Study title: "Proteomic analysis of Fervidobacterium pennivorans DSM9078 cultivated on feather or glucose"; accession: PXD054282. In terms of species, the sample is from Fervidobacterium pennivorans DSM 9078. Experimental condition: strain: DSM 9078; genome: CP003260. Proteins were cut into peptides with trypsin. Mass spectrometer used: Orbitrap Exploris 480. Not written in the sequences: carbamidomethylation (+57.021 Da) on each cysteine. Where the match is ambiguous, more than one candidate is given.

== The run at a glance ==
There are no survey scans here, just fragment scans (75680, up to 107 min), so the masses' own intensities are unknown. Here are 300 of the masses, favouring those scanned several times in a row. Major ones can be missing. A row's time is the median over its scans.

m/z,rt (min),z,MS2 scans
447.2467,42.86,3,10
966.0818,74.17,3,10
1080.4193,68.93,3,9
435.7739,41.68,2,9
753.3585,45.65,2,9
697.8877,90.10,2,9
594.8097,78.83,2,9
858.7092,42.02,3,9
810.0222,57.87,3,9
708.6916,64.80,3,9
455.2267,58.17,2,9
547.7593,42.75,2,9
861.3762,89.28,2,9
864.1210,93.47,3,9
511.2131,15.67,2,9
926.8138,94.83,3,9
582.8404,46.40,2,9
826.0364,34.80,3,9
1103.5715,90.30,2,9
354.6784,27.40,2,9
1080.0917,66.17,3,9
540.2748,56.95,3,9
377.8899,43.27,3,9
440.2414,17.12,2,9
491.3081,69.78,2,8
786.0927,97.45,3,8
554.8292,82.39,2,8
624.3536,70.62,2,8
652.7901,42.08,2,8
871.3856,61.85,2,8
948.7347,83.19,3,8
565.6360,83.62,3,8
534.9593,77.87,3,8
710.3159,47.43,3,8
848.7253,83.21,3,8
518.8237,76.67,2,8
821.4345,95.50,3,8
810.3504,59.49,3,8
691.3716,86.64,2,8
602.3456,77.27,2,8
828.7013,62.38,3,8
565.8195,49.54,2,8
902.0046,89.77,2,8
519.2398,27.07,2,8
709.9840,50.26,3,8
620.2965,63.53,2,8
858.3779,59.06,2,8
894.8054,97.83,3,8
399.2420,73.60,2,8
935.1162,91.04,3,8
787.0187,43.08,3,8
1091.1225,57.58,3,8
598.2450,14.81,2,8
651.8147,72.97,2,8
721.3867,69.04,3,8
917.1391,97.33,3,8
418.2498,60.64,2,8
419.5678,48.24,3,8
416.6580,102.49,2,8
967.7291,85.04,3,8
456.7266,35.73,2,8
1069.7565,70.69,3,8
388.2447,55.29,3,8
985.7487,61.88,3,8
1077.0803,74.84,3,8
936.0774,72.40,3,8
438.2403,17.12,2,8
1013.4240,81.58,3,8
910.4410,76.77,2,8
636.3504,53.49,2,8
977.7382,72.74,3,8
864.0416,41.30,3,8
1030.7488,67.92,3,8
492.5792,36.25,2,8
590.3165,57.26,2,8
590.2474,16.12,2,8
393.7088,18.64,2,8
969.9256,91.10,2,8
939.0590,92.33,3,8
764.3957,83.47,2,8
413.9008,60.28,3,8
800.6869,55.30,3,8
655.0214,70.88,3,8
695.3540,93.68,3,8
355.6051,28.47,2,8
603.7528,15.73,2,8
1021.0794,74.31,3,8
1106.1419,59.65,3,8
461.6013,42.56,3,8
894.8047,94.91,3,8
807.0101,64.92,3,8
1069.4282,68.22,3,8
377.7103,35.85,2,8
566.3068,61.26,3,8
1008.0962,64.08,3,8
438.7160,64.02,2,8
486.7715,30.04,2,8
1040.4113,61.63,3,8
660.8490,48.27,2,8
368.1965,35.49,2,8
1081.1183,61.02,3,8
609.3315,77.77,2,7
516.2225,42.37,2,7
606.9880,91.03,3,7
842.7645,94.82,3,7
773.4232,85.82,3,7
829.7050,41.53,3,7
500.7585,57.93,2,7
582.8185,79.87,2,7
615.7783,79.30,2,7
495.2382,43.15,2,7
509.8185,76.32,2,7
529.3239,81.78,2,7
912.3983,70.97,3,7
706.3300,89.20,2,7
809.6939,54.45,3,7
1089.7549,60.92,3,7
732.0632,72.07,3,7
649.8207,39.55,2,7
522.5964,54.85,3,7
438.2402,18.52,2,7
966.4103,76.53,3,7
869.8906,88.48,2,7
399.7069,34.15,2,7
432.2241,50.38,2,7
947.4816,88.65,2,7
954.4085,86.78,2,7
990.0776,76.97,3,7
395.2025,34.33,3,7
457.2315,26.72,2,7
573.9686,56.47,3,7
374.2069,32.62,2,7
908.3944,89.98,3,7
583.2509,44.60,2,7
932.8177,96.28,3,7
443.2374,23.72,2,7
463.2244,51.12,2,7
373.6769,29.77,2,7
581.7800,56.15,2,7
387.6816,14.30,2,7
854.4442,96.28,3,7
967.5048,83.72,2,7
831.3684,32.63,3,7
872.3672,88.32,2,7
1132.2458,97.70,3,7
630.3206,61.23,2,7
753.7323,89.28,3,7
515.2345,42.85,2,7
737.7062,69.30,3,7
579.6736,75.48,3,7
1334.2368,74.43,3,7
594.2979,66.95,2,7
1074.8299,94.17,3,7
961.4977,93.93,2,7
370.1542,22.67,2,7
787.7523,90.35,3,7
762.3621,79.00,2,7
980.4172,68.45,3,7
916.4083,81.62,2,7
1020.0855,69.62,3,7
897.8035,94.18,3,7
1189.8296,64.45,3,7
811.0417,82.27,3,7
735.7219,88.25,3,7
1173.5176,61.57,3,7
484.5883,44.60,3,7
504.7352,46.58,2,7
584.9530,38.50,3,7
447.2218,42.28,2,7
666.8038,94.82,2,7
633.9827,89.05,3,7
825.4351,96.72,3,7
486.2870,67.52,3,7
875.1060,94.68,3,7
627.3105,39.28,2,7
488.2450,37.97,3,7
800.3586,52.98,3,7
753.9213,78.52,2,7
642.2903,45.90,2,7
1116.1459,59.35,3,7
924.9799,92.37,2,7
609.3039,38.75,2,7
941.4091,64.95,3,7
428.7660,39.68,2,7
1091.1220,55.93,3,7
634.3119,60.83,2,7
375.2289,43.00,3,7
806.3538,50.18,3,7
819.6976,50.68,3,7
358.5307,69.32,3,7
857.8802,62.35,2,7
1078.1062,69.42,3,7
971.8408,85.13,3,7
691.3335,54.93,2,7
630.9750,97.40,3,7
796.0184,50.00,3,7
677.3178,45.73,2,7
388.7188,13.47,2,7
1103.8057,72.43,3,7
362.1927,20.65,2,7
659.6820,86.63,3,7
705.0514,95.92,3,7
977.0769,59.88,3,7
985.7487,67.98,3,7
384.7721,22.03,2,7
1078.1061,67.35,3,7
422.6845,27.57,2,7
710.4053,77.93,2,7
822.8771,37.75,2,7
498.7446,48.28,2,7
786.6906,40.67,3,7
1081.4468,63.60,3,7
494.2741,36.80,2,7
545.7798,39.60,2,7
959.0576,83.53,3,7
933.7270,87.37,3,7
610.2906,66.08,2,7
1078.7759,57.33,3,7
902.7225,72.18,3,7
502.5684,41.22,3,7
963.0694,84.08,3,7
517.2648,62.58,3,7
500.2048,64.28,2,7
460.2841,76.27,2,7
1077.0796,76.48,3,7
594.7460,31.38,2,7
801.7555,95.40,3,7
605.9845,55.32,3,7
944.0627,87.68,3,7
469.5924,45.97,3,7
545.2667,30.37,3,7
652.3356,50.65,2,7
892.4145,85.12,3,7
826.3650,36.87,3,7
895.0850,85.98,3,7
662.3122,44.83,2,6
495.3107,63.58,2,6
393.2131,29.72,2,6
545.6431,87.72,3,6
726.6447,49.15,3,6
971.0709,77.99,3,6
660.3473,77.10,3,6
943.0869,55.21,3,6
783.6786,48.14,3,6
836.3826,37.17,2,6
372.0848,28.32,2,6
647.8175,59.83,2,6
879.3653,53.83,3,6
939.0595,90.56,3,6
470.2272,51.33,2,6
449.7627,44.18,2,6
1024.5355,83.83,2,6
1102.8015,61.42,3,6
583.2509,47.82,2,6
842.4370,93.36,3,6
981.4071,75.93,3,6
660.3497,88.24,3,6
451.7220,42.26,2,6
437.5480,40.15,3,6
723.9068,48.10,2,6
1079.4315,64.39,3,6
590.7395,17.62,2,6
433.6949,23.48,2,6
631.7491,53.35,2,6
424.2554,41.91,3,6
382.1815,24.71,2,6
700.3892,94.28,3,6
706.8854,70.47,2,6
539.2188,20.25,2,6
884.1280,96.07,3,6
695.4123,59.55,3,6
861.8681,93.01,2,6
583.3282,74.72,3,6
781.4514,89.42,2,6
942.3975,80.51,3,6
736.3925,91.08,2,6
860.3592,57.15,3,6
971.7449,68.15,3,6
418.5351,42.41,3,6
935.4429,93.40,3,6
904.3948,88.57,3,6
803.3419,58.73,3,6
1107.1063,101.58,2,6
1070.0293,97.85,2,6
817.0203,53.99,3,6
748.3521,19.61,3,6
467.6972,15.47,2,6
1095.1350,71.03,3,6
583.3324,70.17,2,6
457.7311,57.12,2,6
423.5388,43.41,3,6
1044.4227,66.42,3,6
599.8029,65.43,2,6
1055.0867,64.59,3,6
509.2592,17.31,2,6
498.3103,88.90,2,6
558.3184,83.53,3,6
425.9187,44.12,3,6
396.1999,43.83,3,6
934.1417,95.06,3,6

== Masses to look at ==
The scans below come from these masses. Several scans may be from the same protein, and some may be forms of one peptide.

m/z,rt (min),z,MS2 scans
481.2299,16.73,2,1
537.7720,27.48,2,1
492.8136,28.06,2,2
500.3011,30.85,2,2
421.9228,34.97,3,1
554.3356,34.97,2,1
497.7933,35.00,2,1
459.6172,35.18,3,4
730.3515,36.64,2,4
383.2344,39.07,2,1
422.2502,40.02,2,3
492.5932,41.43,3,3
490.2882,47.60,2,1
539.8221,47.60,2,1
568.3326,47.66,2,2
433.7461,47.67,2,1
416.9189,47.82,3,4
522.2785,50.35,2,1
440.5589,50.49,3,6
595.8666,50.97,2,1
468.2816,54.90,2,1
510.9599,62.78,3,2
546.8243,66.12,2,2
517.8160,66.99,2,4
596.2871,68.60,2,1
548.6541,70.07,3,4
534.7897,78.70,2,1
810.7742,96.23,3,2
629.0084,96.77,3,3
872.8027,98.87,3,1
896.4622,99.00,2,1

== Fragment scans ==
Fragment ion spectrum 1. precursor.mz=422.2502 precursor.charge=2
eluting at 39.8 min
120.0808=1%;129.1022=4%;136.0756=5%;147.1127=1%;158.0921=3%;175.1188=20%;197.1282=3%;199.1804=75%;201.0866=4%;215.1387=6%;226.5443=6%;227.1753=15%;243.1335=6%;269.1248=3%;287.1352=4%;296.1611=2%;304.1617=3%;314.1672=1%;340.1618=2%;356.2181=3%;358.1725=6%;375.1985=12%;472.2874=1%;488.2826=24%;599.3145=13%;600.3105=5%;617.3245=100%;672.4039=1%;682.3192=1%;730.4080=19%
Leading candidate: LIEIAER
Confidence: 35%
Other candidates: LLELAER (30%); ILEIAER (30%)
From: Transcriptional regulator with HTH domain and aminotransferase domain (Ferpe_0343, H9UAE1)
Annotated peaks under the best match:
y5 617.3245
a2 199.1804
y4 488.2826
y1 175.1188
y6 730.4080
b2 227.1753
y5-H2O 599.3145
y3 375.1985
y3-NH3 358.1725
int(IE-CO) 215.1387
int(IE) 243.1335
int(AE) 201.0866
y2-NH3 287.1352
b3 356.2181
y1-NH3 158.0921
y2 304.1617

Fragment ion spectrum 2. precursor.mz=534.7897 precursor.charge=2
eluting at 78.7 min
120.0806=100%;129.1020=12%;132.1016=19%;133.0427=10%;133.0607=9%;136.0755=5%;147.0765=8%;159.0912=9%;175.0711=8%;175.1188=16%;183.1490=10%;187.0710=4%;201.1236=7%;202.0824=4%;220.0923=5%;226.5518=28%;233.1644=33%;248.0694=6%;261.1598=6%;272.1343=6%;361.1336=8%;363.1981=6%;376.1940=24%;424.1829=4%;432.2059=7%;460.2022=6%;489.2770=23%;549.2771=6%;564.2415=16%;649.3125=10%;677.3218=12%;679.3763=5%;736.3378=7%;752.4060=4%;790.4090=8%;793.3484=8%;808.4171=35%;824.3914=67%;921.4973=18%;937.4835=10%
Leading candidate: FLERYDLL
Confidence: 99%
Other candidates: n/a
From: Transcriptional regulator with HTH domain and aminotransferase domain (Ferpe_0343, H9UAE1)
Annotated peaks:
immonium F 120.0806
b6 824.3914
y6 808.4171
a2 233.1644
y1 132.1016
y7 921.4973
int(ERYD) 564.2415
b7 937.4835
y6-H2O 790.4090
b2 261.1598
immonium Y 136.0755
y5 679.3763

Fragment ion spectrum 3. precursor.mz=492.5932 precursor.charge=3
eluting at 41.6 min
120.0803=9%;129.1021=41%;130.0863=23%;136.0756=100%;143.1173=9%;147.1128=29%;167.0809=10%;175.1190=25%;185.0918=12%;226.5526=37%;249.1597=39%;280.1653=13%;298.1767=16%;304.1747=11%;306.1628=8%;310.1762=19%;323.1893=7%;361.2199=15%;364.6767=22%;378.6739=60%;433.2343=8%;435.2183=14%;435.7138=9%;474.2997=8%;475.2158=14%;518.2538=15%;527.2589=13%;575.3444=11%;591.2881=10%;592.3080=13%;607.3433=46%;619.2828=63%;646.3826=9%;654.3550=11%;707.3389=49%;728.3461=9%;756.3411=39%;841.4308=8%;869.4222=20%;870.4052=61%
Leading candidate: RFEGEHLPSLYK
Confidence: 99%
Other candidates: n/a
From: Transcriptional regulator with HTH domain and aminotransferase domain (Ferpe_0343, H9UAE1)
Annotated peaks:
immonium Y 136.0756
b5 619.2828
b6^2+ 378.6739
y5 607.3433
y1-H2O 129.1021
b6 756.3411
y1 147.1128
y1-NH3 130.0863
b7 869.4222
y2 310.1762
int(LPS) 298.1767
b9-H2O^2+ 518.2538
b7^2+ 435.2183
int(LPS-H2O) 280.1653
b9^2+ 527.2589
int(PS) 185.0918
b2 304.1747
a5 591.2881
int(PS-H2O) 167.0809
immonium F 120.0803
a6 728.3461
a7 841.4308

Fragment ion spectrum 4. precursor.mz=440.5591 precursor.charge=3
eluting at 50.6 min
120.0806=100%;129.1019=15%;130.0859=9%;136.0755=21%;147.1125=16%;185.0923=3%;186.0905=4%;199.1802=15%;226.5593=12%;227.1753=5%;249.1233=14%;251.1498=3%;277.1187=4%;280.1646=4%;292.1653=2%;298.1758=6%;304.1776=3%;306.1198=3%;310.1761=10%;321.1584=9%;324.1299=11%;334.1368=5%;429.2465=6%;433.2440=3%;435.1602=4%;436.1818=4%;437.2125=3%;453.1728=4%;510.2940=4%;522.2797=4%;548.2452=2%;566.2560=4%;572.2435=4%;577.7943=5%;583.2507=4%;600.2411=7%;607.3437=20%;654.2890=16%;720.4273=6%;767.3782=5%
Compared with scan 3, the neutral mass is about 156.10 Da lighter. Recurring here: that scan's y1, y2 and y5. Shifted by that mass: scan 3's b6 to 600.2411 (b5 here).
Leading candidate: FEGEHLPSLYK
Confidence: 99%
Other candidates: n/a
From: Transcriptional regulator with HTH domain and aminotransferase domain (Ferpe_0343, H9UAE1)
Annotated peaks:
immonium F 120.0806
immonium Y 136.0755
y5 607.3437
y1 147.1125
y1-H2O 129.1019
a2 249.1233
int(GEH) 324.1299
y2 310.1761
y1-NH3 130.0859
b5 600.2411
y6 720.4273
y7^2+ 429.2465
int(LPS) 298.1758
y10-H2O^2+ 577.7943
b3 334.1368
a5 572.2435
y9^2+ 522.2797
b2 277.1187
y4 510.2940
int(EGEH) 453.1728
int(LPS-H2O) 280.1646
y5^2+ 304.1776
int(HL) 251.1498
int(GEH-H2O) 306.1198
int(PS) 185.0923
int(GEHL) 437.2125
y2-H2O 292.1653

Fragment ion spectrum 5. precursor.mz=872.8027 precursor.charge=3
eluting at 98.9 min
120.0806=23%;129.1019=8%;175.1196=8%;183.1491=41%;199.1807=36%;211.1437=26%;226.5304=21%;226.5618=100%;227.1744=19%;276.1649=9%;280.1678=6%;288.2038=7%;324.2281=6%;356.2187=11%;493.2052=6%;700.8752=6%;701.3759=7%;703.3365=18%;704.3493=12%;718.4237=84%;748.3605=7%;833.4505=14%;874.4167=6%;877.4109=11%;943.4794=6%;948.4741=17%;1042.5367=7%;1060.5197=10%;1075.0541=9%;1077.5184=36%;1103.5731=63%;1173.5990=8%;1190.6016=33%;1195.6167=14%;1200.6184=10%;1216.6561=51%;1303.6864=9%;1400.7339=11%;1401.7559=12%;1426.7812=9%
Leading candidate: LIEIAERYDIPILEDDPYGLLR
Confidence: 99%
Other candidates: n/a
From: Transcriptional regulator with HTH domain and aminotransferase domain (Ferpe_0343, H9UAE1)
Annotated peaks:
y6 718.4237
b9 1103.5731
b10 1216.6561
int(IP-CO) 183.1491
a2 199.1807
y9 1077.5184
y10 1190.6016
int(IP) 211.1437
b2 227.1744
y8 948.4741
y7 833.4505
y20^2+ 1195.6167
b3 356.2187
y12 1400.7339
b12 1426.7812
y11 1303.6864
y1 175.1196
y2 288.2038
y12^2+ M+1 701.3759
int(IPI) 324.2281
y12^2+ 700.8752

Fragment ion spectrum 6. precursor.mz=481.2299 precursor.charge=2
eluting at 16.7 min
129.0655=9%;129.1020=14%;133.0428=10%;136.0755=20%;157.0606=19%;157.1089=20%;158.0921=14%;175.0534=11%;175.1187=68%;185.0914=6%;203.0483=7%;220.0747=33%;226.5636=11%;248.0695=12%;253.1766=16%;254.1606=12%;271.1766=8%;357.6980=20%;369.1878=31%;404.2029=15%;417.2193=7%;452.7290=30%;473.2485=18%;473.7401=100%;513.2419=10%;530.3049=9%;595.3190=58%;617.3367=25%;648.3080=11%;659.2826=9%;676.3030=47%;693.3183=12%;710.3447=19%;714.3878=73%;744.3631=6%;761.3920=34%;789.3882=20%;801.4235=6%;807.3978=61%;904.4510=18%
Leading candidate: CSPSLNQR
Confidence: 99%
Other candidates: n/a
From: Transcriptional regulator with HTH domain and aminotransferase domain (Ferpe_0343, H9UAE1)
Annotated peaks:
y6 714.3878
y1 175.1187
a2 220.0747
y5 617.3367
y1-H2O 157.1089
y6^2+ 357.6980
y1-NH3 158.0921
b2 248.0695
a1 133.0428
y4 530.3049
b6 659.2826
y3 417.2193
y7 801.4235

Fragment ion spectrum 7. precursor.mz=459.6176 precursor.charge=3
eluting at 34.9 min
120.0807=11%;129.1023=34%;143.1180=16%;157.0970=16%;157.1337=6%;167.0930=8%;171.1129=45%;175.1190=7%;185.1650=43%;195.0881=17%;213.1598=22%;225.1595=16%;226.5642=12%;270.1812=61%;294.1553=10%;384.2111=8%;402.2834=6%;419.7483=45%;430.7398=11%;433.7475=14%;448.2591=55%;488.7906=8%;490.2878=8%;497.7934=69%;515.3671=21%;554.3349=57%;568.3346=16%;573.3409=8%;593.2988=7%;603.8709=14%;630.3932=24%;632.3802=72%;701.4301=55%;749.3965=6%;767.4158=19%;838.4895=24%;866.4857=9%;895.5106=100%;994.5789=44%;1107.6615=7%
Leading candidate: IGVIVGHADIVRK
Confidence: 99%
Other candidates: n/a
From: Transcriptional regulator with HTH domain and aminotransferase domain (Ferpe_0343, H9UAE1)
Annotated peaks:
y8 895.5106
y12^2+ 632.3802
y9^2+ 497.7934
b3 270.1812
y10^2+ 554.3349
y8^2+ 448.2591
y6 701.4301
y7^2+ 419.7483
b2 171.1129
y9 994.5789
int(VI-CO) 185.1650
y1-H2O 129.1023
y7 838.4895
y5 630.3932
int(VI) 213.1598
y4 515.3671
int(GH) 195.0881
a2 143.1180
int(GV) 157.0970
y11^2+ 603.8709
int(VGH) 294.1553
y9-H2O^2+ 488.7906
int(GH-CO) 167.0930
y10 1107.6615
y3 402.2834

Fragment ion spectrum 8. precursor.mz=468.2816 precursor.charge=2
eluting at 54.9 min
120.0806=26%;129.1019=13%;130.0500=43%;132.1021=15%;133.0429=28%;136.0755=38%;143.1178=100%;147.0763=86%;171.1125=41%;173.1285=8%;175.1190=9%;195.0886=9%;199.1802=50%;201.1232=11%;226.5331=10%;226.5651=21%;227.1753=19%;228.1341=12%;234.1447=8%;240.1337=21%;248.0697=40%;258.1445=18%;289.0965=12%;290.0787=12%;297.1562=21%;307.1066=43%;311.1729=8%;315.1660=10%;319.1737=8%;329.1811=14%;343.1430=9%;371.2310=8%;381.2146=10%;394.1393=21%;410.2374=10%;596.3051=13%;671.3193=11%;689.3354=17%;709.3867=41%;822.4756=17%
Leading candidate: ILLNTFSK
Confidence: 85%
Other candidates: something unlisted (15%)
From: Transcriptional regulator with HTH domain and aminotransferase domain (Ferpe_0343, H9UAE1)
Annotated peaks:
a2 199.1802
y6 709.3867
immonium F 120.0806
b2 227.1753
y7 822.4756
int(LNT) 329.1811
y5 596.3051
y1-H2O 129.1019
y3 381.2146
int(LNT-H2O) 311.1729
y2 234.1447

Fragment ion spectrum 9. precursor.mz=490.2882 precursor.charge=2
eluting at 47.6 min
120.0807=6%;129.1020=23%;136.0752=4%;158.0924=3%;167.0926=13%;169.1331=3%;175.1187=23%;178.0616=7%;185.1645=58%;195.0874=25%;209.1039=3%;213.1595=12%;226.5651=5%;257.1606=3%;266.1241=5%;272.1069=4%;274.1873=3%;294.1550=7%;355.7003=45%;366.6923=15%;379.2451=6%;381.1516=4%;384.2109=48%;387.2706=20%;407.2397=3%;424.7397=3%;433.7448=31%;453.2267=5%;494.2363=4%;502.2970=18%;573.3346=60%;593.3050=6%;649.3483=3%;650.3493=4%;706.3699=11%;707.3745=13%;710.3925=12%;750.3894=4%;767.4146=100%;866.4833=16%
Relative to scan 7, the neutral mass is about 397.27 Da lighter. Moved by the same mass, divided by the ion's charge: scan 7's y10 to 710.3925 (y6 here), y10^2+ to 355.7003 (y6^2+ here), y12^2+ to 433.7448 (y8^2+ here).
Leading candidate: IVGHADIVR
Confidence: 99%
Other candidates: n/a
From: Transcriptional regulator with HTH domain and aminotransferase domain (Ferpe_0343, H9UAE1)
Annotated peaks:
y7 767.4146
y5 573.3346
a2 185.1645
y7^2+ 384.2109
y6^2+ 355.7003
y8^2+ 433.7448
int(GH) 195.0874
y1 175.1187
y3 387.2706
y4 502.2970
y8 866.4833
int(GH-CO) 167.0926
y6 710.3925
b2 213.1595
int(VGH) 294.1550
a4 379.2451
b6 593.3050
int(GHA) 266.1241
int(GHAD) 381.1516
y7-NH3 750.3894
y1-NH3 158.0924
int(HA) 209.1039
y2-NH3 257.1606
b4 407.2397
y2 274.1873
y8-H2O^2+ 424.7397

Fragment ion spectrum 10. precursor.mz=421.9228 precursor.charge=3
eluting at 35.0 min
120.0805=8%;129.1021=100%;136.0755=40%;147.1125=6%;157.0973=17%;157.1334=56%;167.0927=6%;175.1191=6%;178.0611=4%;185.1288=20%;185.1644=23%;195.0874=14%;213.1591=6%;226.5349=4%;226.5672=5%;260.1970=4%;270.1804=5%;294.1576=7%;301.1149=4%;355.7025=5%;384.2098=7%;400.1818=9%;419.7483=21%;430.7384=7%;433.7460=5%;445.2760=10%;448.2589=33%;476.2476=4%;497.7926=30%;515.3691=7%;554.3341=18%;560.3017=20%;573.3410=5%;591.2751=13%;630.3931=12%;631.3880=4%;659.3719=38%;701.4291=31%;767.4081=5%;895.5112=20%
Compared with scan 7, this peptide measures about 113.08 Da lighter. The peaks in common include scan 7's y4, y5, y6, y7^2+, y8, y8^2+, y9^2+ and y10^2+. Shifted by that mass: scan 7's b3 to 157.0973 (b2 here).
Leading candidate: GVIVGHADIVRK
Confidence: 99%
Other candidates: n/a
From: Transcriptional regulator with HTH domain and aminotransferase domain (Ferpe_0343, H9UAE1)
Annotated peaks:
a2 129.1021
y8^2+ 448.2589
y6 701.4291
y9^2+ 497.7926
int(VI-CO) 185.1644
y7^2+ 419.7483
y8 895.5112
y10^2+ 554.3341
b2 157.0973
int(GH) 195.0874
y5 630.3931
y4 515.3691
int(VGH) 294.1576
y1 147.1125
int(VI) 213.1591
int(GH-CO) 167.0927
b3 270.1804

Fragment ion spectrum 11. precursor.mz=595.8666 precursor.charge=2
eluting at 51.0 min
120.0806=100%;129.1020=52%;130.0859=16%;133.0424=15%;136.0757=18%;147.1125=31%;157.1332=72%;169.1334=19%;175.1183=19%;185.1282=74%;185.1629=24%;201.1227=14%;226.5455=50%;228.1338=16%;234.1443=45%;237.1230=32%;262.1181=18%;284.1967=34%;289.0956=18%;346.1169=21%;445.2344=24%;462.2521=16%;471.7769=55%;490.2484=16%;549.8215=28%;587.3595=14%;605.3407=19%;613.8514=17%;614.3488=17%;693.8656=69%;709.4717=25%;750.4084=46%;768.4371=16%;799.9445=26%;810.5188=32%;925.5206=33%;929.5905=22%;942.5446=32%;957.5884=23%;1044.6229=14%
Leading candidate: RVILLNTFSK
Confidence: 75%
Other candidates: something unlisted (25%)
From: Transcriptional regulator with HTH domain and aminotransferase domain (Ferpe_0343, H9UAE1), if the peptide is right
Annotated peaks:
immonium F 120.0806
y1-H2O 129.1020
y2 234.1443
b7 810.5188
y1 147.1125
b6 709.4717
b8 957.5884
a8 929.5905
y1-NH3 130.0859
b9 1044.6229

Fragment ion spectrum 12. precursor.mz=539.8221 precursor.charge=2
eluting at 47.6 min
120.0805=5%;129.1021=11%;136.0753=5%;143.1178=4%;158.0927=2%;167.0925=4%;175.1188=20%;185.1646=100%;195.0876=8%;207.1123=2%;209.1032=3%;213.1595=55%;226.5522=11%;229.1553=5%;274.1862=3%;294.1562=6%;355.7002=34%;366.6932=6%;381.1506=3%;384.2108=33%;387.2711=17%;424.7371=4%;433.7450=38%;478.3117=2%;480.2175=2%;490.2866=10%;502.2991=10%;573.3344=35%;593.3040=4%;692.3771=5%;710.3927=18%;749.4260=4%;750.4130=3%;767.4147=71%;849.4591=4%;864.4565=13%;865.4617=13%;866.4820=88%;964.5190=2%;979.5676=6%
Compared with scan 9, this peptide measures about 99.07 Da heavier. Shared peaks include scan 9's y4, y5, y6, y6^2+, y7, y7^2+, y8 and y8^2+. Shifted by that mass: scan 9's b6 to 692.3771 (b7 here).
Leading candidate: VIVGHADIVR
Confidence: 99%
Other candidates: n/a
From: Transcriptional regulator with HTH domain and aminotransferase domain (Ferpe_0343, H9UAE1)
Annotated peaks:
a2 185.1646
y8 866.4820
y7 767.4147
b2 213.1595
y8^2+ 433.7450
y5 573.3344
y6^2+ 355.7002
y7^2+ 384.2108
y1 175.1188
y6 710.3927
y3 387.2711
y4 502.2991
y9^2+ 490.2866
int(GH) 195.0876
y9 979.5676
int(VGH) 294.1562
b7 692.3771
y8-H2O^2+ 424.7371
y8-NH3 849.4591
int(GH-CO) 167.0925
int(GHAD) 381.1506
y2 274.1862
int(HA) 209.1032
y1-NH3 158.0927

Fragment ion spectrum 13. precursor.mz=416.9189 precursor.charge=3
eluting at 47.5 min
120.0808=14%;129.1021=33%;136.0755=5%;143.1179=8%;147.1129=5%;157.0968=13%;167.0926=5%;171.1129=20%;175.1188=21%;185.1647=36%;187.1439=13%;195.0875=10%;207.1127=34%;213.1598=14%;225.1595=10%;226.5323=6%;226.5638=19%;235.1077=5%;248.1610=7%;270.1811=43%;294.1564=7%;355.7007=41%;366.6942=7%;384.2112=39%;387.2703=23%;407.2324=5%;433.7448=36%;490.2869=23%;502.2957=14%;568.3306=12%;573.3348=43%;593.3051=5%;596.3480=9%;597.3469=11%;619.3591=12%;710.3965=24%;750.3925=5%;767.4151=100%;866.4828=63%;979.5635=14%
Against scan 7, this peptide measures about 128.10 Da lighter. Shared peaks include that scan's b2 and b3. Moved by the same mass, divided by the ion's charge: scan 7's y4 to 387.2703 (y3 here), y5 to 502.2957 (y4 here), y6 to 573.3348 (y5 here), y7 to 710.3965 (y6 here), y7^2+ to 355.7007 (y6^2+ here).
Leading candidate: IGVIVGHADIVR
Confidence: 99%
Other candidates: n/a
From: Transcriptional regulator with HTH domain and aminotransferase domain (Ferpe_0343, H9UAE1)
Annotated peaks:
y7 767.4151
y8 866.4828
b3 270.1811
y5 573.3348
y6^2+ 355.7007
y7^2+ 384.2112
int(VI-CO) 185.1647
y8^2+ 433.7448
int(GV-CO) 129.1021
y6 710.3965
y9^2+ 490.2869
y3 387.2703
y1 175.1188
b2 171.1129
y4 502.2957
int(VI) 213.1598
y9 979.5635
int(GV) 157.0968
y11^2+ 568.3306
int(GH) 195.0875
a2 143.1179
int(VGH) 294.1564
y7-NH3 750.3925
int(GH-CO) 167.0926

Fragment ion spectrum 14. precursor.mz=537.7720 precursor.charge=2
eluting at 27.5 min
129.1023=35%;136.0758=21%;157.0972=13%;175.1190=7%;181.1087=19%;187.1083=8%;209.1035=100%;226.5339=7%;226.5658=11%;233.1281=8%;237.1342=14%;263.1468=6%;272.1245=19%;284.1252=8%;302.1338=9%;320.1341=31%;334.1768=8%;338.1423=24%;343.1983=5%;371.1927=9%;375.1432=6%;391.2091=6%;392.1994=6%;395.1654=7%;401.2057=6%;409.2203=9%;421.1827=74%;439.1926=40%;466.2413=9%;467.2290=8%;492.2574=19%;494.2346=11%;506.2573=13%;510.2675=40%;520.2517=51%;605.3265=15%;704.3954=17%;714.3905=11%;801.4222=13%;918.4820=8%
Compared with scan 6, the neutral mass is about 113.08 Da heavier. Recurring here: scan 6's y1, y6 and y7.
Leading candidate: LCSPSLNQR
Confidence: 65%
Other candidates: something unlisted (35%)
From: Transcriptional regulator with HTH domain and aminotransferase domain (Ferpe_0343, H9UAE1), if the peptide is right
Annotated peaks:
y7 801.4222
y6 714.3905
y1 175.1190

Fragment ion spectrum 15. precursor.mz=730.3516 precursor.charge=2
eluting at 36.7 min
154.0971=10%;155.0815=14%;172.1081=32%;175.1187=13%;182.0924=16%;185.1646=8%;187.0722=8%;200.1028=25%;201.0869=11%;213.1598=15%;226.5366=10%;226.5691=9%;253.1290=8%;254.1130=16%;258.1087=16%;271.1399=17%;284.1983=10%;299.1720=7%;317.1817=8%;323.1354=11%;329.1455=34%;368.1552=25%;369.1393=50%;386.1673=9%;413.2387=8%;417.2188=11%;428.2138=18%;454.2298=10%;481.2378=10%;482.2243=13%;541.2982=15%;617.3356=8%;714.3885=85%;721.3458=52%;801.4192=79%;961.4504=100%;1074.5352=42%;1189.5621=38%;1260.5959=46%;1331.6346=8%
Against scan 6, this peptide measures about 498.24 Da heavier. The peaks in common include scan 6's y1, y3, y5, y6 and y7.
Leading candidate: QAADLCSPSLNQR
Confidence: 99%
Other candidates: n/a
From: Transcriptional regulator with HTH domain and aminotransferase domain (Ferpe_0343, H9UAE1)
Annotated peaks:
y8 961.4504
y6 714.3885
y7 801.4192
prec-H2O^2+ 721.3458
b4-NH3 369.1393
y11 1260.5959
y9 1074.5352
y10 1189.5621
a2 172.1081
b2 200.1028
b4-H2O 368.1552
b3 271.1399
b2-H2O 182.0924
int(AAD) 258.1087
b3-NH3 254.1130
y1 175.1187
b5-NH3 482.2243
y3 417.2188
b4 386.1673
y5 617.3356
b3-H2O 253.1290
y12 1331.6346
int(AD) 187.0722

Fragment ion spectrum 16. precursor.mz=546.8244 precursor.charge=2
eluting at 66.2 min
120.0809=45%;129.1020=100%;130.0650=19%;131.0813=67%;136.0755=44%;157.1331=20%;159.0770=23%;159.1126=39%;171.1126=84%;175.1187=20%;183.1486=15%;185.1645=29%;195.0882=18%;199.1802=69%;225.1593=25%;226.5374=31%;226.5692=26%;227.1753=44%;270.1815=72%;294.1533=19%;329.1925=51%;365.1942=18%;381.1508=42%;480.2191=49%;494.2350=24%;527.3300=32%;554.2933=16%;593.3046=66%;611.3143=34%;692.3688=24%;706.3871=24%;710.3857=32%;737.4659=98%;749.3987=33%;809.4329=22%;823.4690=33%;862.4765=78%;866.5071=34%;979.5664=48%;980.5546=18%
Relative to scan 13, the neutral mass is about 156.10 Da lighter. Shared peaks include that scan's b2 and b3. Moved by the same mass: scan 13's y6 to 554.2933 (y5 here), y7 to 611.3143 (y6 here), y8 to 710.3857 (y7 here), y9 to 823.4690 (y8 here).
Leading candidate: IGVIVGHADIV
Confidence: 99%
Other candidates: n/a
From: Transcriptional regulator with HTH domain and aminotransferase domain (Ferpe_0343, H9UAE1)
Annotated peaks:
b2 171.1126
b9 862.4765
b3 270.1815
y6-H2O 593.3046
y10 979.5664
int(GHAD) 381.1508
y6 611.3143
y8 823.4690
y7 710.3857
y7-H2O 692.3688
int(VGHA) 365.1942
y5 554.2933

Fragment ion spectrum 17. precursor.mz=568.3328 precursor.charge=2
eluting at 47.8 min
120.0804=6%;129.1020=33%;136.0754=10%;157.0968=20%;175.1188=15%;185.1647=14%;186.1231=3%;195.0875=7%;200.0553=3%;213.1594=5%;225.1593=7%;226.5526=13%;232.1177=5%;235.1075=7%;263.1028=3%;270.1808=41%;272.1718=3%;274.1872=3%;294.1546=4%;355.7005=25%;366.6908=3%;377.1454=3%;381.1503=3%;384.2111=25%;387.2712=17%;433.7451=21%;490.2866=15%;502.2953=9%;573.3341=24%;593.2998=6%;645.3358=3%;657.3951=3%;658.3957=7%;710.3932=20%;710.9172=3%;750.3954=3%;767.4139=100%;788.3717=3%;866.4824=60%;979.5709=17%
Relative to scan 12, this peptide measures about 57.02 Da heavier. Shared peaks include scan 12's y6, y6^2+, y7, y7^2+, y8, y8^2+, y9 and y9^2+. Shifted by that mass: that scan's b2 to 270.1808 (b3 here).
Leading candidate: GVIVGHADIVR
Confidence: 99%
Other candidates: n/a
From: Transcriptional regulator with HTH domain and aminotransferase domain (Ferpe_0343, H9UAE1)
Annotated peaks:
y7 767.4139
y8 866.4824
b3 270.1808
a2 129.1020
y7^2+ 384.2111
y6^2+ 355.7005
y5 573.3341
y8^2+ 433.7451
y6 710.3932
b2 157.0968
y9 979.5709
y3 387.2712
y1 175.1188
y9^2+ 490.2866
int(VI-CO) 185.1647
y4 502.2953
int(GH) 195.0875
int(VI) 213.1594
int(VGH) 294.1546
int(GHAD) 381.1503
y2 274.1872
y7-NH3 750.3954

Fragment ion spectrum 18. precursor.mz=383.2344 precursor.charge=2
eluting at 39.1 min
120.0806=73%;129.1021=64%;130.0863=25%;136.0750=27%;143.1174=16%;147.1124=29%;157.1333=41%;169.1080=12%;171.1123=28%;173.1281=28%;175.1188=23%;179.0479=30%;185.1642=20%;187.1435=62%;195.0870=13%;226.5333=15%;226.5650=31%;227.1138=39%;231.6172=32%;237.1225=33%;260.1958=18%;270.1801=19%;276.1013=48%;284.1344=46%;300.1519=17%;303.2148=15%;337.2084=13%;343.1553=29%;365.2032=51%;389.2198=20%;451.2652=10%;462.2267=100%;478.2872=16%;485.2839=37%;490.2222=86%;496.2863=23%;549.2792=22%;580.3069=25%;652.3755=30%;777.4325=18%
Against scan 16, the neutral mass is about 327.18 Da lighter. Recurring here: that scan's b2 and b3. Moved by the same mass: that scan's y5 to 227.1138 (y2 here), y6 to 284.1344 (y3 here), y8 to 496.2863 (y5 here), y10 to 652.3755 (y7 here).
Leading candidate: IGVIVGHA
Confidence: 98%
Other candidates: n/a
From: Transcriptional regulator with HTH domain and aminotransferase domain (Ferpe_0343, H9UAE1)
Annotated peaks:
y3 284.1344
y2 227.1138
y7 652.3755
b2 171.1123
y5 496.2863
b3 270.1801
a2 143.1174

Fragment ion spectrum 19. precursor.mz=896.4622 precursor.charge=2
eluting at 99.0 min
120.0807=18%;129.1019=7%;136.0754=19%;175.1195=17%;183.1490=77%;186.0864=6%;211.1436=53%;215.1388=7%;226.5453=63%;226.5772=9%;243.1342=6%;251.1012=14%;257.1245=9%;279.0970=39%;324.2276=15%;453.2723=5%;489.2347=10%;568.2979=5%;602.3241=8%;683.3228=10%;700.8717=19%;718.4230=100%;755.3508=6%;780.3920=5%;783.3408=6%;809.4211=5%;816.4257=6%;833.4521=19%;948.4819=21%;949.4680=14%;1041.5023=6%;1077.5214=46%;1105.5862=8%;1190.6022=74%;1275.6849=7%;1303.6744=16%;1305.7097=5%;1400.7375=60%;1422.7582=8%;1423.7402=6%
Against scan 5, the neutral mass is about 824.48 Da lighter. Shared peaks include scan 5's y6, y7, y8, y9, y10, y11, y12 and y12^2+. Moved by the same mass: that scan's b9 to 279.0970 (b2 here).
Leading candidate: YDIPILEDDPYGLLR
Confidence: 99%
Other candidates: n/a
From: Transcriptional regulator with HTH domain and aminotransferase domain (Ferpe_0343, H9UAE1)
Annotated peaks:
y6 718.4230
int(IP-CO) 183.1490
y10 1190.6022
y12 1400.7375
int(IP) 211.1436
y9 1077.5214
b2 279.0970
y8 948.4819
y12^2+ 700.8717
y7 833.4521
immonium Y 136.0754
y1 175.1195
y11 1303.6744
int(IPI) 324.2276
a2 251.1012
int(PILEDD) 683.3228
b4 489.2347
b5 602.3241
int(LE-CO) 215.1388
int(LE) 243.1342
y7-NH3 816.4257
int(PILED) 568.2979
int(PILE) 453.2723

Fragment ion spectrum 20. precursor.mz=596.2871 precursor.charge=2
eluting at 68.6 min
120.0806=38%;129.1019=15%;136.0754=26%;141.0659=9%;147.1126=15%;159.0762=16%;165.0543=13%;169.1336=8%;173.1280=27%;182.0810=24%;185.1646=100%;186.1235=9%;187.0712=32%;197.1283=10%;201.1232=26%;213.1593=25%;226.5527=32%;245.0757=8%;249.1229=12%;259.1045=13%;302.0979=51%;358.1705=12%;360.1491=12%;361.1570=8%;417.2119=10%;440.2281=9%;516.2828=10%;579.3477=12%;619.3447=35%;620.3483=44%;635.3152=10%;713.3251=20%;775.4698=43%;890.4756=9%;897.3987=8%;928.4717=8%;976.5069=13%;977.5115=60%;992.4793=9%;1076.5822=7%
Leading candidate: FEGEHLPSLY
Confidence: 65%
Other candidates: something unlisted (35%)
From: Transcriptional regulator with HTH domain and aminotransferase domain (Ferpe_0343, H9UAE1), if the peptide is right
Annotated peaks:
immonium F 120.0806
immonium Y 136.0754
y1 182.0810
b6 713.3251
b2-H2O 259.1045
a2 249.1229
b9-H2O 992.4793
b8 897.3987

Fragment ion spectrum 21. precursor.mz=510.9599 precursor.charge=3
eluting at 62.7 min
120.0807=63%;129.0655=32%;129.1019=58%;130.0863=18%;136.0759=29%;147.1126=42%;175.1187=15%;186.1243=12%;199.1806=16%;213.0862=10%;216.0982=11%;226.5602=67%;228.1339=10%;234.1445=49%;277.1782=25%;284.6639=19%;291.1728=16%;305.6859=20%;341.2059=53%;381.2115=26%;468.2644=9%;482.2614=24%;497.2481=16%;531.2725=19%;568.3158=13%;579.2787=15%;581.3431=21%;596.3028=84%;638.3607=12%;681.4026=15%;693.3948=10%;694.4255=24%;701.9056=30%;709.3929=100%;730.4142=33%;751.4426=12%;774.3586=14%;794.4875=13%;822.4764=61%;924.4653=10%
Against scan 8, this peptide measures about 595.31 Da heavier. Recurring here: scan 8's y2, y3 and y5. Moved by the same mass: scan 8's b2 to 822.4764 (b8 here).
Leading candidate: AGPDRVILLNTFSK
Confidence: 99%
Other candidates: n/a
From: Transcriptional regulator with HTH domain and aminotransferase domain (Ferpe_0343, H9UAE1)
Annotated peaks:
b7 709.3929
y5 596.3028
immonium F 120.0807
b8 822.4764
y1-H2O 129.1019
y2 234.1445
y1 147.1126
y13^2+ 730.4142
b2 129.0655
y12^2+ 701.9056
y3 381.2115
y4 482.2614
int(PDRVIL) 694.4255
int(PDRVI) 581.3431
y1-NH3 130.0863
b5 497.2481
a7 681.4026
a8 794.4875
int(NT) 216.0982
y12-NH3^2+ 693.3948
int(PD) 213.0862
int(LN) 228.1339

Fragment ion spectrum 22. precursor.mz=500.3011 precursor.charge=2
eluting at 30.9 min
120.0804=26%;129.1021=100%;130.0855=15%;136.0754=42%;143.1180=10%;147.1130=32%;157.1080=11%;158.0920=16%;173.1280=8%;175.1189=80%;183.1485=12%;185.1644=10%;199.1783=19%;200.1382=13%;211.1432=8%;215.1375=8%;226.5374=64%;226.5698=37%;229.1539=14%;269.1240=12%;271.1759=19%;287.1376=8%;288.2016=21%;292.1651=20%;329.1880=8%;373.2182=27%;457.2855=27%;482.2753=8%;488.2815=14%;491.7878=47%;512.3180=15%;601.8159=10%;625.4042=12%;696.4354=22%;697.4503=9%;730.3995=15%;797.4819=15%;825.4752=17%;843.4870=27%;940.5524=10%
Leading candidate: RLIEIAER
Confidence: 99%
Other candidates: n/a
From: Transcriptional regulator with HTH domain and aminotransferase domain (Ferpe_0343, H9UAE1)
Annotated peaks:
y1 175.1189
prec-NH3^2+ 491.7878
y7 843.4870
b6 696.4354
b7 825.4752
y1-NH3 158.0920
y6 730.3995
a7 797.4819
b4 512.3180
y4 488.2815
b5 625.4042
y1-H2O 157.1080
y2-NH3 287.1376

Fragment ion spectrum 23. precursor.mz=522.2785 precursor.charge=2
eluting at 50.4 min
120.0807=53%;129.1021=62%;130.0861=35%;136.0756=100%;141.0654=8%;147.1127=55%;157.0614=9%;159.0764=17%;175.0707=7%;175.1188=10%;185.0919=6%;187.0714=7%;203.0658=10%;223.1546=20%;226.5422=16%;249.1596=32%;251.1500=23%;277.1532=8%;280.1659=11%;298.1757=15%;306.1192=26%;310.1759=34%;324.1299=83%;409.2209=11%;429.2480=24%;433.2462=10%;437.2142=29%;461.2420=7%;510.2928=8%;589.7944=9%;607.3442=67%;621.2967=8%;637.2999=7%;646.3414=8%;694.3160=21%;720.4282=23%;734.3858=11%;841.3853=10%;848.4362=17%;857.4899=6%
Relative to scan 4, this peptide measures about 276.11 Da lighter. Shared peaks include that scan's y1, y2, y4, y5, y6 and y7^2+. Moved by the same mass: that scan's b5 to 324.1299 (b3 here).
Leading candidate: GEHLPSLYK
Confidence: 99%
Other candidates: n/a
From: Transcriptional regulator with HTH domain and aminotransferase domain (Ferpe_0343, H9UAE1)
Annotated peaks:
immonium Y 136.0756
b3 324.1299
y5 607.3442
y1-H2O 129.1021
y1 147.1127
y1-NH3 130.0861
y2 310.1759
int(LY-CO) 249.1596
b4 437.2142
b3-H2O 306.1192
y7^2+ 429.2480
int(HL) 251.1500
y6 720.4282
int(HL-CO) 223.1546
a2 159.0764
int(LPS) 298.1757
int(LPS-H2O) 280.1659
a4 409.2209
b7 734.3858
b6 621.2967
int(LY) 277.1532
y4 510.2928
int(PSLY) 461.2420
b2 187.0714
int(PS) 185.0919
y7 857.4899

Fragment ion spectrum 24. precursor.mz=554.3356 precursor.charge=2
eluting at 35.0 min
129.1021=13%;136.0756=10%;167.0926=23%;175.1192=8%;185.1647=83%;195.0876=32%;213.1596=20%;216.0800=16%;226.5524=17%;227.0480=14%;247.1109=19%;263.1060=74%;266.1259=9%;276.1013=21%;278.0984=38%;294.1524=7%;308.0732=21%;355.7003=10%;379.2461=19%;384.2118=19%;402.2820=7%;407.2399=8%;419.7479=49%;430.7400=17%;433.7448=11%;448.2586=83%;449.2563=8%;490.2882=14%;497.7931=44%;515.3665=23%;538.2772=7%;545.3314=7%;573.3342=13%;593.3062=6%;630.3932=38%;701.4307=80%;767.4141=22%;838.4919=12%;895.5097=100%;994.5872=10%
Against scan 9, the neutral mass is about 128.09 Da heavier. The peaks in common include scan 9's b2, b4 and b6. Moved by the same mass: scan 9's y2 to 402.2820 (y3 here), y3 to 515.3665 (y4 here), y4 to 630.3932 (y5 here), y5 to 701.4307 (y6 here), y6 to 838.4919 (y7 here).
Leading candidate: IVGHADIVRK
Confidence: 99%
Other candidates: n/a
From: Transcriptional regulator with HTH domain and aminotransferase domain (Ferpe_0343, H9UAE1)
Annotated peaks:
y8 895.5097
y8^2+ 448.2586
a2 185.1647
y6 701.4307
y7^2+ 419.7479
y9^2+ 497.7931
y5 630.3932
int(GH) 195.0876
y4 515.3665
int(GH-CO) 167.0926
b2 213.1596
a4 379.2461
y1-H2O 129.1021
y7 838.4919
y9 994.5872
int(GHA) 266.1259
b4 407.2399
y3 402.2820
prec-H2O^2+ 545.3314
b6 593.3062

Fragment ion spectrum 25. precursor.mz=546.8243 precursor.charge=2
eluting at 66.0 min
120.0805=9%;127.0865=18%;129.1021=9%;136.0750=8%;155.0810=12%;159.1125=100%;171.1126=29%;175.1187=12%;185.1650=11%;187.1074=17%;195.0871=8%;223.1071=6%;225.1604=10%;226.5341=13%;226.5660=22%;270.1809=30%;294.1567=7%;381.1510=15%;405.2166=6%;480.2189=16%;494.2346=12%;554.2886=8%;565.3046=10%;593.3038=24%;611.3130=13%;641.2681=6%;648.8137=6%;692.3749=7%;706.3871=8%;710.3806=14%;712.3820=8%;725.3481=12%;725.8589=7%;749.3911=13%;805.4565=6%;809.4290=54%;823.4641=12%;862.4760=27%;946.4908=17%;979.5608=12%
Same precursor as scan 16 and at about the same time. The peaks in common include that scan's b2, b3, b9, y5, y6, y7, y8 and y10.
Leading candidate: IGVIVGHADIV
Confidence: 99%
Other candidates: n/a
From: Transcriptional regulator with HTH domain and aminotransferase domain (Ferpe_0343, H9UAE1)
Annotated peaks:
b3 270.1809
b2 171.1126
b9 862.4760
y6-H2O 593.3038
int(GHAD) 381.1510
y7 710.3806
y6 611.3130
y8 823.4641
y10 979.5608
y5 554.2886
y7-H2O 692.3749
int(VGH) 294.1567
y8-H2O 805.4565

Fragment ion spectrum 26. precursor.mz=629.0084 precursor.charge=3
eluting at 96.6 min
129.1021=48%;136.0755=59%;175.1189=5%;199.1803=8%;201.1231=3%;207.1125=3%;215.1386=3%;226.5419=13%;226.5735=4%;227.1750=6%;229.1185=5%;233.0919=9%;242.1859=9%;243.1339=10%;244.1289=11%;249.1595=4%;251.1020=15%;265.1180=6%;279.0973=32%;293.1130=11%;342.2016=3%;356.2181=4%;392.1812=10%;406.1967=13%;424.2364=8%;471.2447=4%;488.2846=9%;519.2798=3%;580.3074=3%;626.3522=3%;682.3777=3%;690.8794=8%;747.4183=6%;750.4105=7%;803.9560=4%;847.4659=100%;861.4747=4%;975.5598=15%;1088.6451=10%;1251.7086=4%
Leading candidate: YDLLEYLKPGIELYR
Confidence: 99%
Other candidates: n/a
From: Transcriptional regulator with HTH domain and aminotransferase domain (Ferpe_0343, H9UAE1)
Annotated peaks:
y7 847.4659
immonium Y 136.0755
b2 279.0973
a2 251.1020
y8 975.5598
int(LEY) 406.1967
int(EY) 293.1130
int(LE) 243.1339
b3 392.1812
y9 1088.6451
int(LK) 242.1859
y8^2+ 488.2846
y11^2+ 690.8794
int(LL-CO) 199.1803
y7^2+ 424.2364
y6 750.4105
int(EY-CO) 265.1180
int(LL) 227.1750
y12^2+ 747.4183
int(DL) 229.1185
y1 175.1189
int(DLLE) 471.2447
int(LLE) 356.2181
y10 1251.7086
y14^2+ 861.4747
y13^2+ 803.9560
y10^2+ 626.3522
int(LLEY) 519.2798
int(DL-CO) 201.1231
int(DLL) 342.2016
y4 580.3074
int(LE-CO) 215.1386

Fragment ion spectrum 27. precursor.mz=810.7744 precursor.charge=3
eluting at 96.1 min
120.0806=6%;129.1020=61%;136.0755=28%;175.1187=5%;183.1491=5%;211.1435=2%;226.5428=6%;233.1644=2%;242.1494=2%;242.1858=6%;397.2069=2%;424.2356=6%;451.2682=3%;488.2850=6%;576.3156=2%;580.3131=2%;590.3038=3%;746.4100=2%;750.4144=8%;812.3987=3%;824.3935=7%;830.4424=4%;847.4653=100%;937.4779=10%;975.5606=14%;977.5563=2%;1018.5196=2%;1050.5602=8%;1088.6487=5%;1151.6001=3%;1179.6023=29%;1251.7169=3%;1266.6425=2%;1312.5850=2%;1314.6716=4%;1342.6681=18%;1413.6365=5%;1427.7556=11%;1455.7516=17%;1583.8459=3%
Against scan 26, this peptide measures about 545.30 Da heavier. The peaks in common include scan 26's y4, y6, y7, y7^2+, y8, y8^2+, y9 and y10. Moved by the same mass: scan 26's b2 to 824.3935 (b6 here), b3 to 937.4779 (b7 here).
Leading candidate: FLERYDLLEYLKPGIELYR
Confidence: 99%
Other candidates: n/a
From: Transcriptional regulator with HTH domain and aminotransferase domain (Ferpe_0343, H9UAE1)
Annotated peaks:
y7 847.4653
b9 1179.6023
immonium Y 136.0755
b10 1342.6681
b11 1455.7516
y8 975.5606
a11 1427.7556
b7 937.4779
b8 1050.5602
y6 750.4144
b6 824.3935
int(LK) 242.1858
y7^2+ 424.2356
immonium F 120.0806
y8^2+ 488.2850
y9 1088.6487
y1 175.1187
a10 1314.6716
y7-NH3 830.4424
b9^2+ 590.3038
b12 1583.8459
y3 451.2682
y10 1251.7169
y4 580.3131
a2 233.1644
int(PGIE) 397.2069

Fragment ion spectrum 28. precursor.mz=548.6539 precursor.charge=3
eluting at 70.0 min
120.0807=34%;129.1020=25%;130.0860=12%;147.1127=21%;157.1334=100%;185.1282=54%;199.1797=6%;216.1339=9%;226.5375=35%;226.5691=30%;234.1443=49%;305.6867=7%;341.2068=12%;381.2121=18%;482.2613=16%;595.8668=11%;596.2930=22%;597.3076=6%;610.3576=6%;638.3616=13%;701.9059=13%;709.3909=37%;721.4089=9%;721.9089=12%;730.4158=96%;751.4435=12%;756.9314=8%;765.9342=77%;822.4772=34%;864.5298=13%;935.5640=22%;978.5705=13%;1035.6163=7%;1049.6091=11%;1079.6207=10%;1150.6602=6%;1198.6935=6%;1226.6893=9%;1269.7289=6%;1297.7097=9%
Relative to scan 21, the neutral mass is about 113.08 Da heavier. Recurring here: that scan's y1, y2, y3, y4, y12^2+ and y13^2+. Shifted by that mass: that scan's b7 to 822.4772 (b8 here), b8 to 935.5640 (b9 here).
Leading candidate: LAGPDRVILLNTFSK
Confidence: 99%
Other candidates: n/a
From: Transcriptional regulator with HTH domain and aminotransferase domain (Ferpe_0343, H9UAE1)
Annotated peaks:
a2 157.1334
y13^2+ 730.4158
y14^2+ 765.9342
b2 185.1282
y2 234.1443
b7 709.3909
immonium F 120.0807
b8 822.4772
y1-H2O 129.1020
b9 935.5640
y1 147.1127
y3 381.2121
y4 482.2613
y12^2+ 701.9059
y1-NH3 130.0860
y13-NH3^2+ 721.9089
y10^2+ 595.8668
y13-H2O^2+ 721.4089
y2-H2O 216.1339
y14-H2O^2+ 756.9314

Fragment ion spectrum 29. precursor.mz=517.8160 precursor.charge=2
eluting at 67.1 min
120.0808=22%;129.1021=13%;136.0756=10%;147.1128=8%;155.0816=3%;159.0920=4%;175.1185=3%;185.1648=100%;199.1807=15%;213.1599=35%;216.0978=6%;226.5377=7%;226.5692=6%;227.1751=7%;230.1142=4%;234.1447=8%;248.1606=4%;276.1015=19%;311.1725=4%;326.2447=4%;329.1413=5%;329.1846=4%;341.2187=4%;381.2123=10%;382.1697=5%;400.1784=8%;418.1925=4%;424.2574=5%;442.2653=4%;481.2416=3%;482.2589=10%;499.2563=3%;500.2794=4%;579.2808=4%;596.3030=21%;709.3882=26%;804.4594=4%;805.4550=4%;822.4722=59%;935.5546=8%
Relative to scan 8, the neutral mass is about 99.07 Da heavier. Recurring here: that scan's y2, y3, y5, y6 and y7. Shifted by that mass: scan 8's b2 to 326.2447 (b3 here).
Leading candidate: VILLNTFSK
Confidence: 99%
Other candidates: n/a
From: Transcriptional regulator with HTH domain and aminotransferase domain (Ferpe_0343, H9UAE1)
Annotated peaks:
a2 185.1648
y7 822.4722
b2 213.1599
y6 709.3882
immonium F 120.0808
y5 596.3030
int(IL-CO) 199.1807
y1-H2O 129.1021
y3 381.2123
y4 482.2589
y1 147.1128
y8 935.5546
y2 234.1447
int(IL) 227.1751
int(NT) 216.0978
int(LNT-H2O) 311.1725
int(LNT) 329.1846
b3 326.2447
int(LLNT) 442.2653
y5-NH3 579.2808
y7-H2O 804.4594
int(LLN) 341.2187

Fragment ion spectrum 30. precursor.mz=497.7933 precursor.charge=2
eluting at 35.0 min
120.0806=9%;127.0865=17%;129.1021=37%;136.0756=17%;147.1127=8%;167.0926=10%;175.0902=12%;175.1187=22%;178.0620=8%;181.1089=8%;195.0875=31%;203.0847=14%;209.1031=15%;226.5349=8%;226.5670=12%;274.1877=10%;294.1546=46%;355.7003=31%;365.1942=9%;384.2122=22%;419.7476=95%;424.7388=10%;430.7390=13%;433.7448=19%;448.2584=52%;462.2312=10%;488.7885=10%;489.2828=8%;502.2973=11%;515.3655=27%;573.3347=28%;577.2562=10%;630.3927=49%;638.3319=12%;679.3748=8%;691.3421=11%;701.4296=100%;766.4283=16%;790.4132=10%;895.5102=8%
Relative to scan 24, the neutral mass is about 113.08 Da lighter. Shared peaks include that scan's y4, y5, y6, y7^2+, y8 and y8^2+. Moved by the same mass: scan 24's b4 to 294.1546 (b3 here).
Leading candidate: VGHADIVRK
Confidence: 99%
Other candidates: n/a
From: Transcriptional regulator with HTH domain and aminotransferase domain (Ferpe_0343, H9UAE1)
Annotated peaks:
y6 701.4296
y7^2+ 419.7476
y8^2+ 448.2584
y5 630.3927
b3 294.1546
a2 129.1021
int(GH) 195.0875
y4 515.3655
int(HA) 209.1031
b8^2+ 424.7388
prec-H2O^2+ 488.7885
int(GH-CO) 167.0926
b4 365.1942
y1 147.1127
y8 895.5102
prec-NH3^2+ 489.2828
int(HA-CO) 181.1089

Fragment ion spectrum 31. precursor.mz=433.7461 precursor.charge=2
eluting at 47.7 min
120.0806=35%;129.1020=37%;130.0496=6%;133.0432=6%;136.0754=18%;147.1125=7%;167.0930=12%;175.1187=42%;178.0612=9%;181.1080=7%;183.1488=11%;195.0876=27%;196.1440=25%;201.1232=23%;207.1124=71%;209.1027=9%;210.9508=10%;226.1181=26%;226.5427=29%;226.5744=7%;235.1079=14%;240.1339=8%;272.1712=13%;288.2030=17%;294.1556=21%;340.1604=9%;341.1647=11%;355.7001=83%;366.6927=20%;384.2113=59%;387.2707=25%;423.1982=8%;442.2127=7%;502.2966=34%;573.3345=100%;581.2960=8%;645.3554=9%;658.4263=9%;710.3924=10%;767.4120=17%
Relative to scan 9, the neutral mass is about 113.08 Da lighter. Shared peaks include scan 9's y1, y3, y4, y5, y6, y6^2+, y7 and y7^2+. Moved by the same mass: that scan's b4 to 294.1556 (b3 here).
Leading candidate: VGHADIVR
Confidence: 99%
Other candidates: n/a
From: Transcriptional regulator with HTH domain and aminotransferase domain (Ferpe_0343, H9UAE1)
Annotated peaks:
y5 573.3345
y6^2+ 355.7001
y7^2+ 384.2113
y1 175.1187
a2 129.1020
y4 502.2966
int(GH) 195.0876
y3 387.2707
b3 294.1556
y7 767.4120
int(GH-CO) 167.0930
y6 710.3924
int(HA) 209.1027
int(HA-CO) 181.1080

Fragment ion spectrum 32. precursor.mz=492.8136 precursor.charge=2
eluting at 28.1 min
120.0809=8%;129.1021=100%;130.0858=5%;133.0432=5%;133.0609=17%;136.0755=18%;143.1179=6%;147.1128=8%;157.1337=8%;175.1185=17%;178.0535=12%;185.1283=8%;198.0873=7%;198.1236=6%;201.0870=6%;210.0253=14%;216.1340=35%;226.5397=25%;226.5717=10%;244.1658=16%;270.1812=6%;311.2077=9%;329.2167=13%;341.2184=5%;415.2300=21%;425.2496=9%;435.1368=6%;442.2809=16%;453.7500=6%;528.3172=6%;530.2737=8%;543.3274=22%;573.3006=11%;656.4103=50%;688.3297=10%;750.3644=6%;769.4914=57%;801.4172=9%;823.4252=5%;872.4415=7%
Leading candidate: SKILTPGLR
Confidence: 99%
Other candidates: n/a
From: Transcriptional regulator with HTH domain and aminotransferase domain (Ferpe_0343, H9UAE1)
Annotated peaks:
y7 769.4914
y6 656.4103
b2 216.1340
y5 543.3274
y1 175.1185
y4 442.2809
b3 329.2167
b3-H2O 311.2077
y4-NH3 425.2496
b2-H2O 198.1236

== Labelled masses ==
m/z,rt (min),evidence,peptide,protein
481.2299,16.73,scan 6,CSPSLNQR,Transcriptional regulator with HTH domain and aminotransferase domain (H9UAE1)
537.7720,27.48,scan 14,LCSPSLNQR (uncertain),"Transcriptional regulator with HTH domain and aminotransferase domain (H9UAE1), if the peptide is right"
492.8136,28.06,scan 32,SKILTPGLR,Transcriptional regulator with HTH domain and aminotransferase domain (H9UAE1)
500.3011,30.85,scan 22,RLIEIAER,Transcriptional regulator with HTH domain and aminotransferase domain (H9UAE1)
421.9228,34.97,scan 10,GVIVGHADIVRK,Transcriptional regulator with HTH domain and aminotransferase domain (H9UAE1)
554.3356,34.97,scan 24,IVGHADIVRK,Transcriptional regulator with HTH domain and aminotransferase domain (H9UAE1)
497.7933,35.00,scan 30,VGHADIVRK,Transcriptional regulator with HTH domain and aminotransferase domain (H9UAE1)
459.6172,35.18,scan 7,IGVIVGHADIVRK,Transcriptional regulator with HTH domain and aminotransferase domain (H9UAE1)
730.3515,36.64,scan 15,QAADLCSPSLNQR,Transcriptional regulator with HTH domain and aminotransferase domain (H9UAE1)
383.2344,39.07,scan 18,IGVIVGHA,Transcriptional regulator with HTH domain and aminotransferase domain (H9UAE1)
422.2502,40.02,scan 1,LIEIAER (I or L uncertain),Transcriptional regulator with HTH domain and aminotransferase domain (H9UAE1)
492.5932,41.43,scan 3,RFEGEHLPSLYK,Transcriptional regulator with HTH domain and aminotransferase domain (H9UAE1)
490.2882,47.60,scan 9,IVGHADIVR,Transcriptional regulator with HTH domain and aminotransferase domain (H9UAE1)
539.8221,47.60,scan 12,VIVGHADIVR,Transcriptional regulator with HTH domain and aminotransferase domain (H9UAE1)
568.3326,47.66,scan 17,GVIVGHADIVR,Transcriptional regulator with HTH domain and aminotransferase domain (H9UAE1)
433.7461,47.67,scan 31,VGHADIVR,Transcriptional regulator with HTH domain and aminotransferase domain (H9UAE1)
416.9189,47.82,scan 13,IGVIVGHADIVR,Transcriptional regulator with HTH domain and aminotransferase domain (H9UAE1)
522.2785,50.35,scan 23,GEHLPSLYK,Transcriptional regulator with HTH domain and aminotransferase domain (H9UAE1)
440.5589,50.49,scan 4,FEGEHLPSLYK,Transcriptional regulator with HTH domain and aminotransferase domain (H9UAE1)
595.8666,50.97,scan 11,RVILLNTFSK (uncertain),"Transcriptional regulator with HTH domain and aminotransferase domain (H9UAE1), if the peptide is right"
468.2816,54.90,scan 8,ILLNTFSK,Transcriptional regulator with HTH domain and aminotransferase domain (H9UAE1)
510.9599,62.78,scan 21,AGPDRVILLNTFSK,Transcriptional regulator with HTH domain and aminotransferase domain (H9UAE1)
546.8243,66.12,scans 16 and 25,IGVIVGHADIV,Transcriptional regulator with HTH domain and aminotransferase domain (H9UAE1)
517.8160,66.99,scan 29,VILLNTFSK,Transcriptional regulator with HTH domain and aminotransferase domain (H9UAE1)
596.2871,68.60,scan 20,FEGEHLPSLY (uncertain),"Transcriptional regulator with HTH domain and aminotransferase domain (H9UAE1), if the peptide is right"
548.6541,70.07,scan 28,LAGPDRVILLNTFSK,Transcriptional regulator with HTH domain and aminotransferase domain (H9UAE1)
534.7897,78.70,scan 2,FLERYDLL,Transcriptional regulator with HTH domain and aminotransferase domain (H9UAE1)
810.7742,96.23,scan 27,FLERYDLLEYLKPGIELYR,Transcriptional regulator with HTH domain and aminotransferase domain (H9UAE1)
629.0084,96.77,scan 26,YDLLEYLKPGIELYR,Transcriptional regulator with HTH domain and aminotransferase domain (H9UAE1)
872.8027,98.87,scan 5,LIEIAERYDIPILEDDPYGLLR,Transcriptional regulator with HTH domain and aminotransferase domain (H9UAE1)
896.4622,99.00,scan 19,YDIPILEDDPYGLLR,Transcriptional regulator with HTH domain and aminotransferase domain (H9UAE1)

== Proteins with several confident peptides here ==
- Scans 1, 2, 3, 4, 5, 6, 7, 8, 9, 10, 12, 13, 15, 16, 17, 18, 19, 21, 22, 23, 24, 25, 26, 27, 28, 29, 30, 31 and 32: 28 peptides of Transcriptional regulator with HTH domain and aminotransferase domain (Ferpe_0343, H9UAE1). These scans cover residues 198-266, 272-284 and 289-307 of its 411 residues. Scans 11, 14 and 20 may belong here too.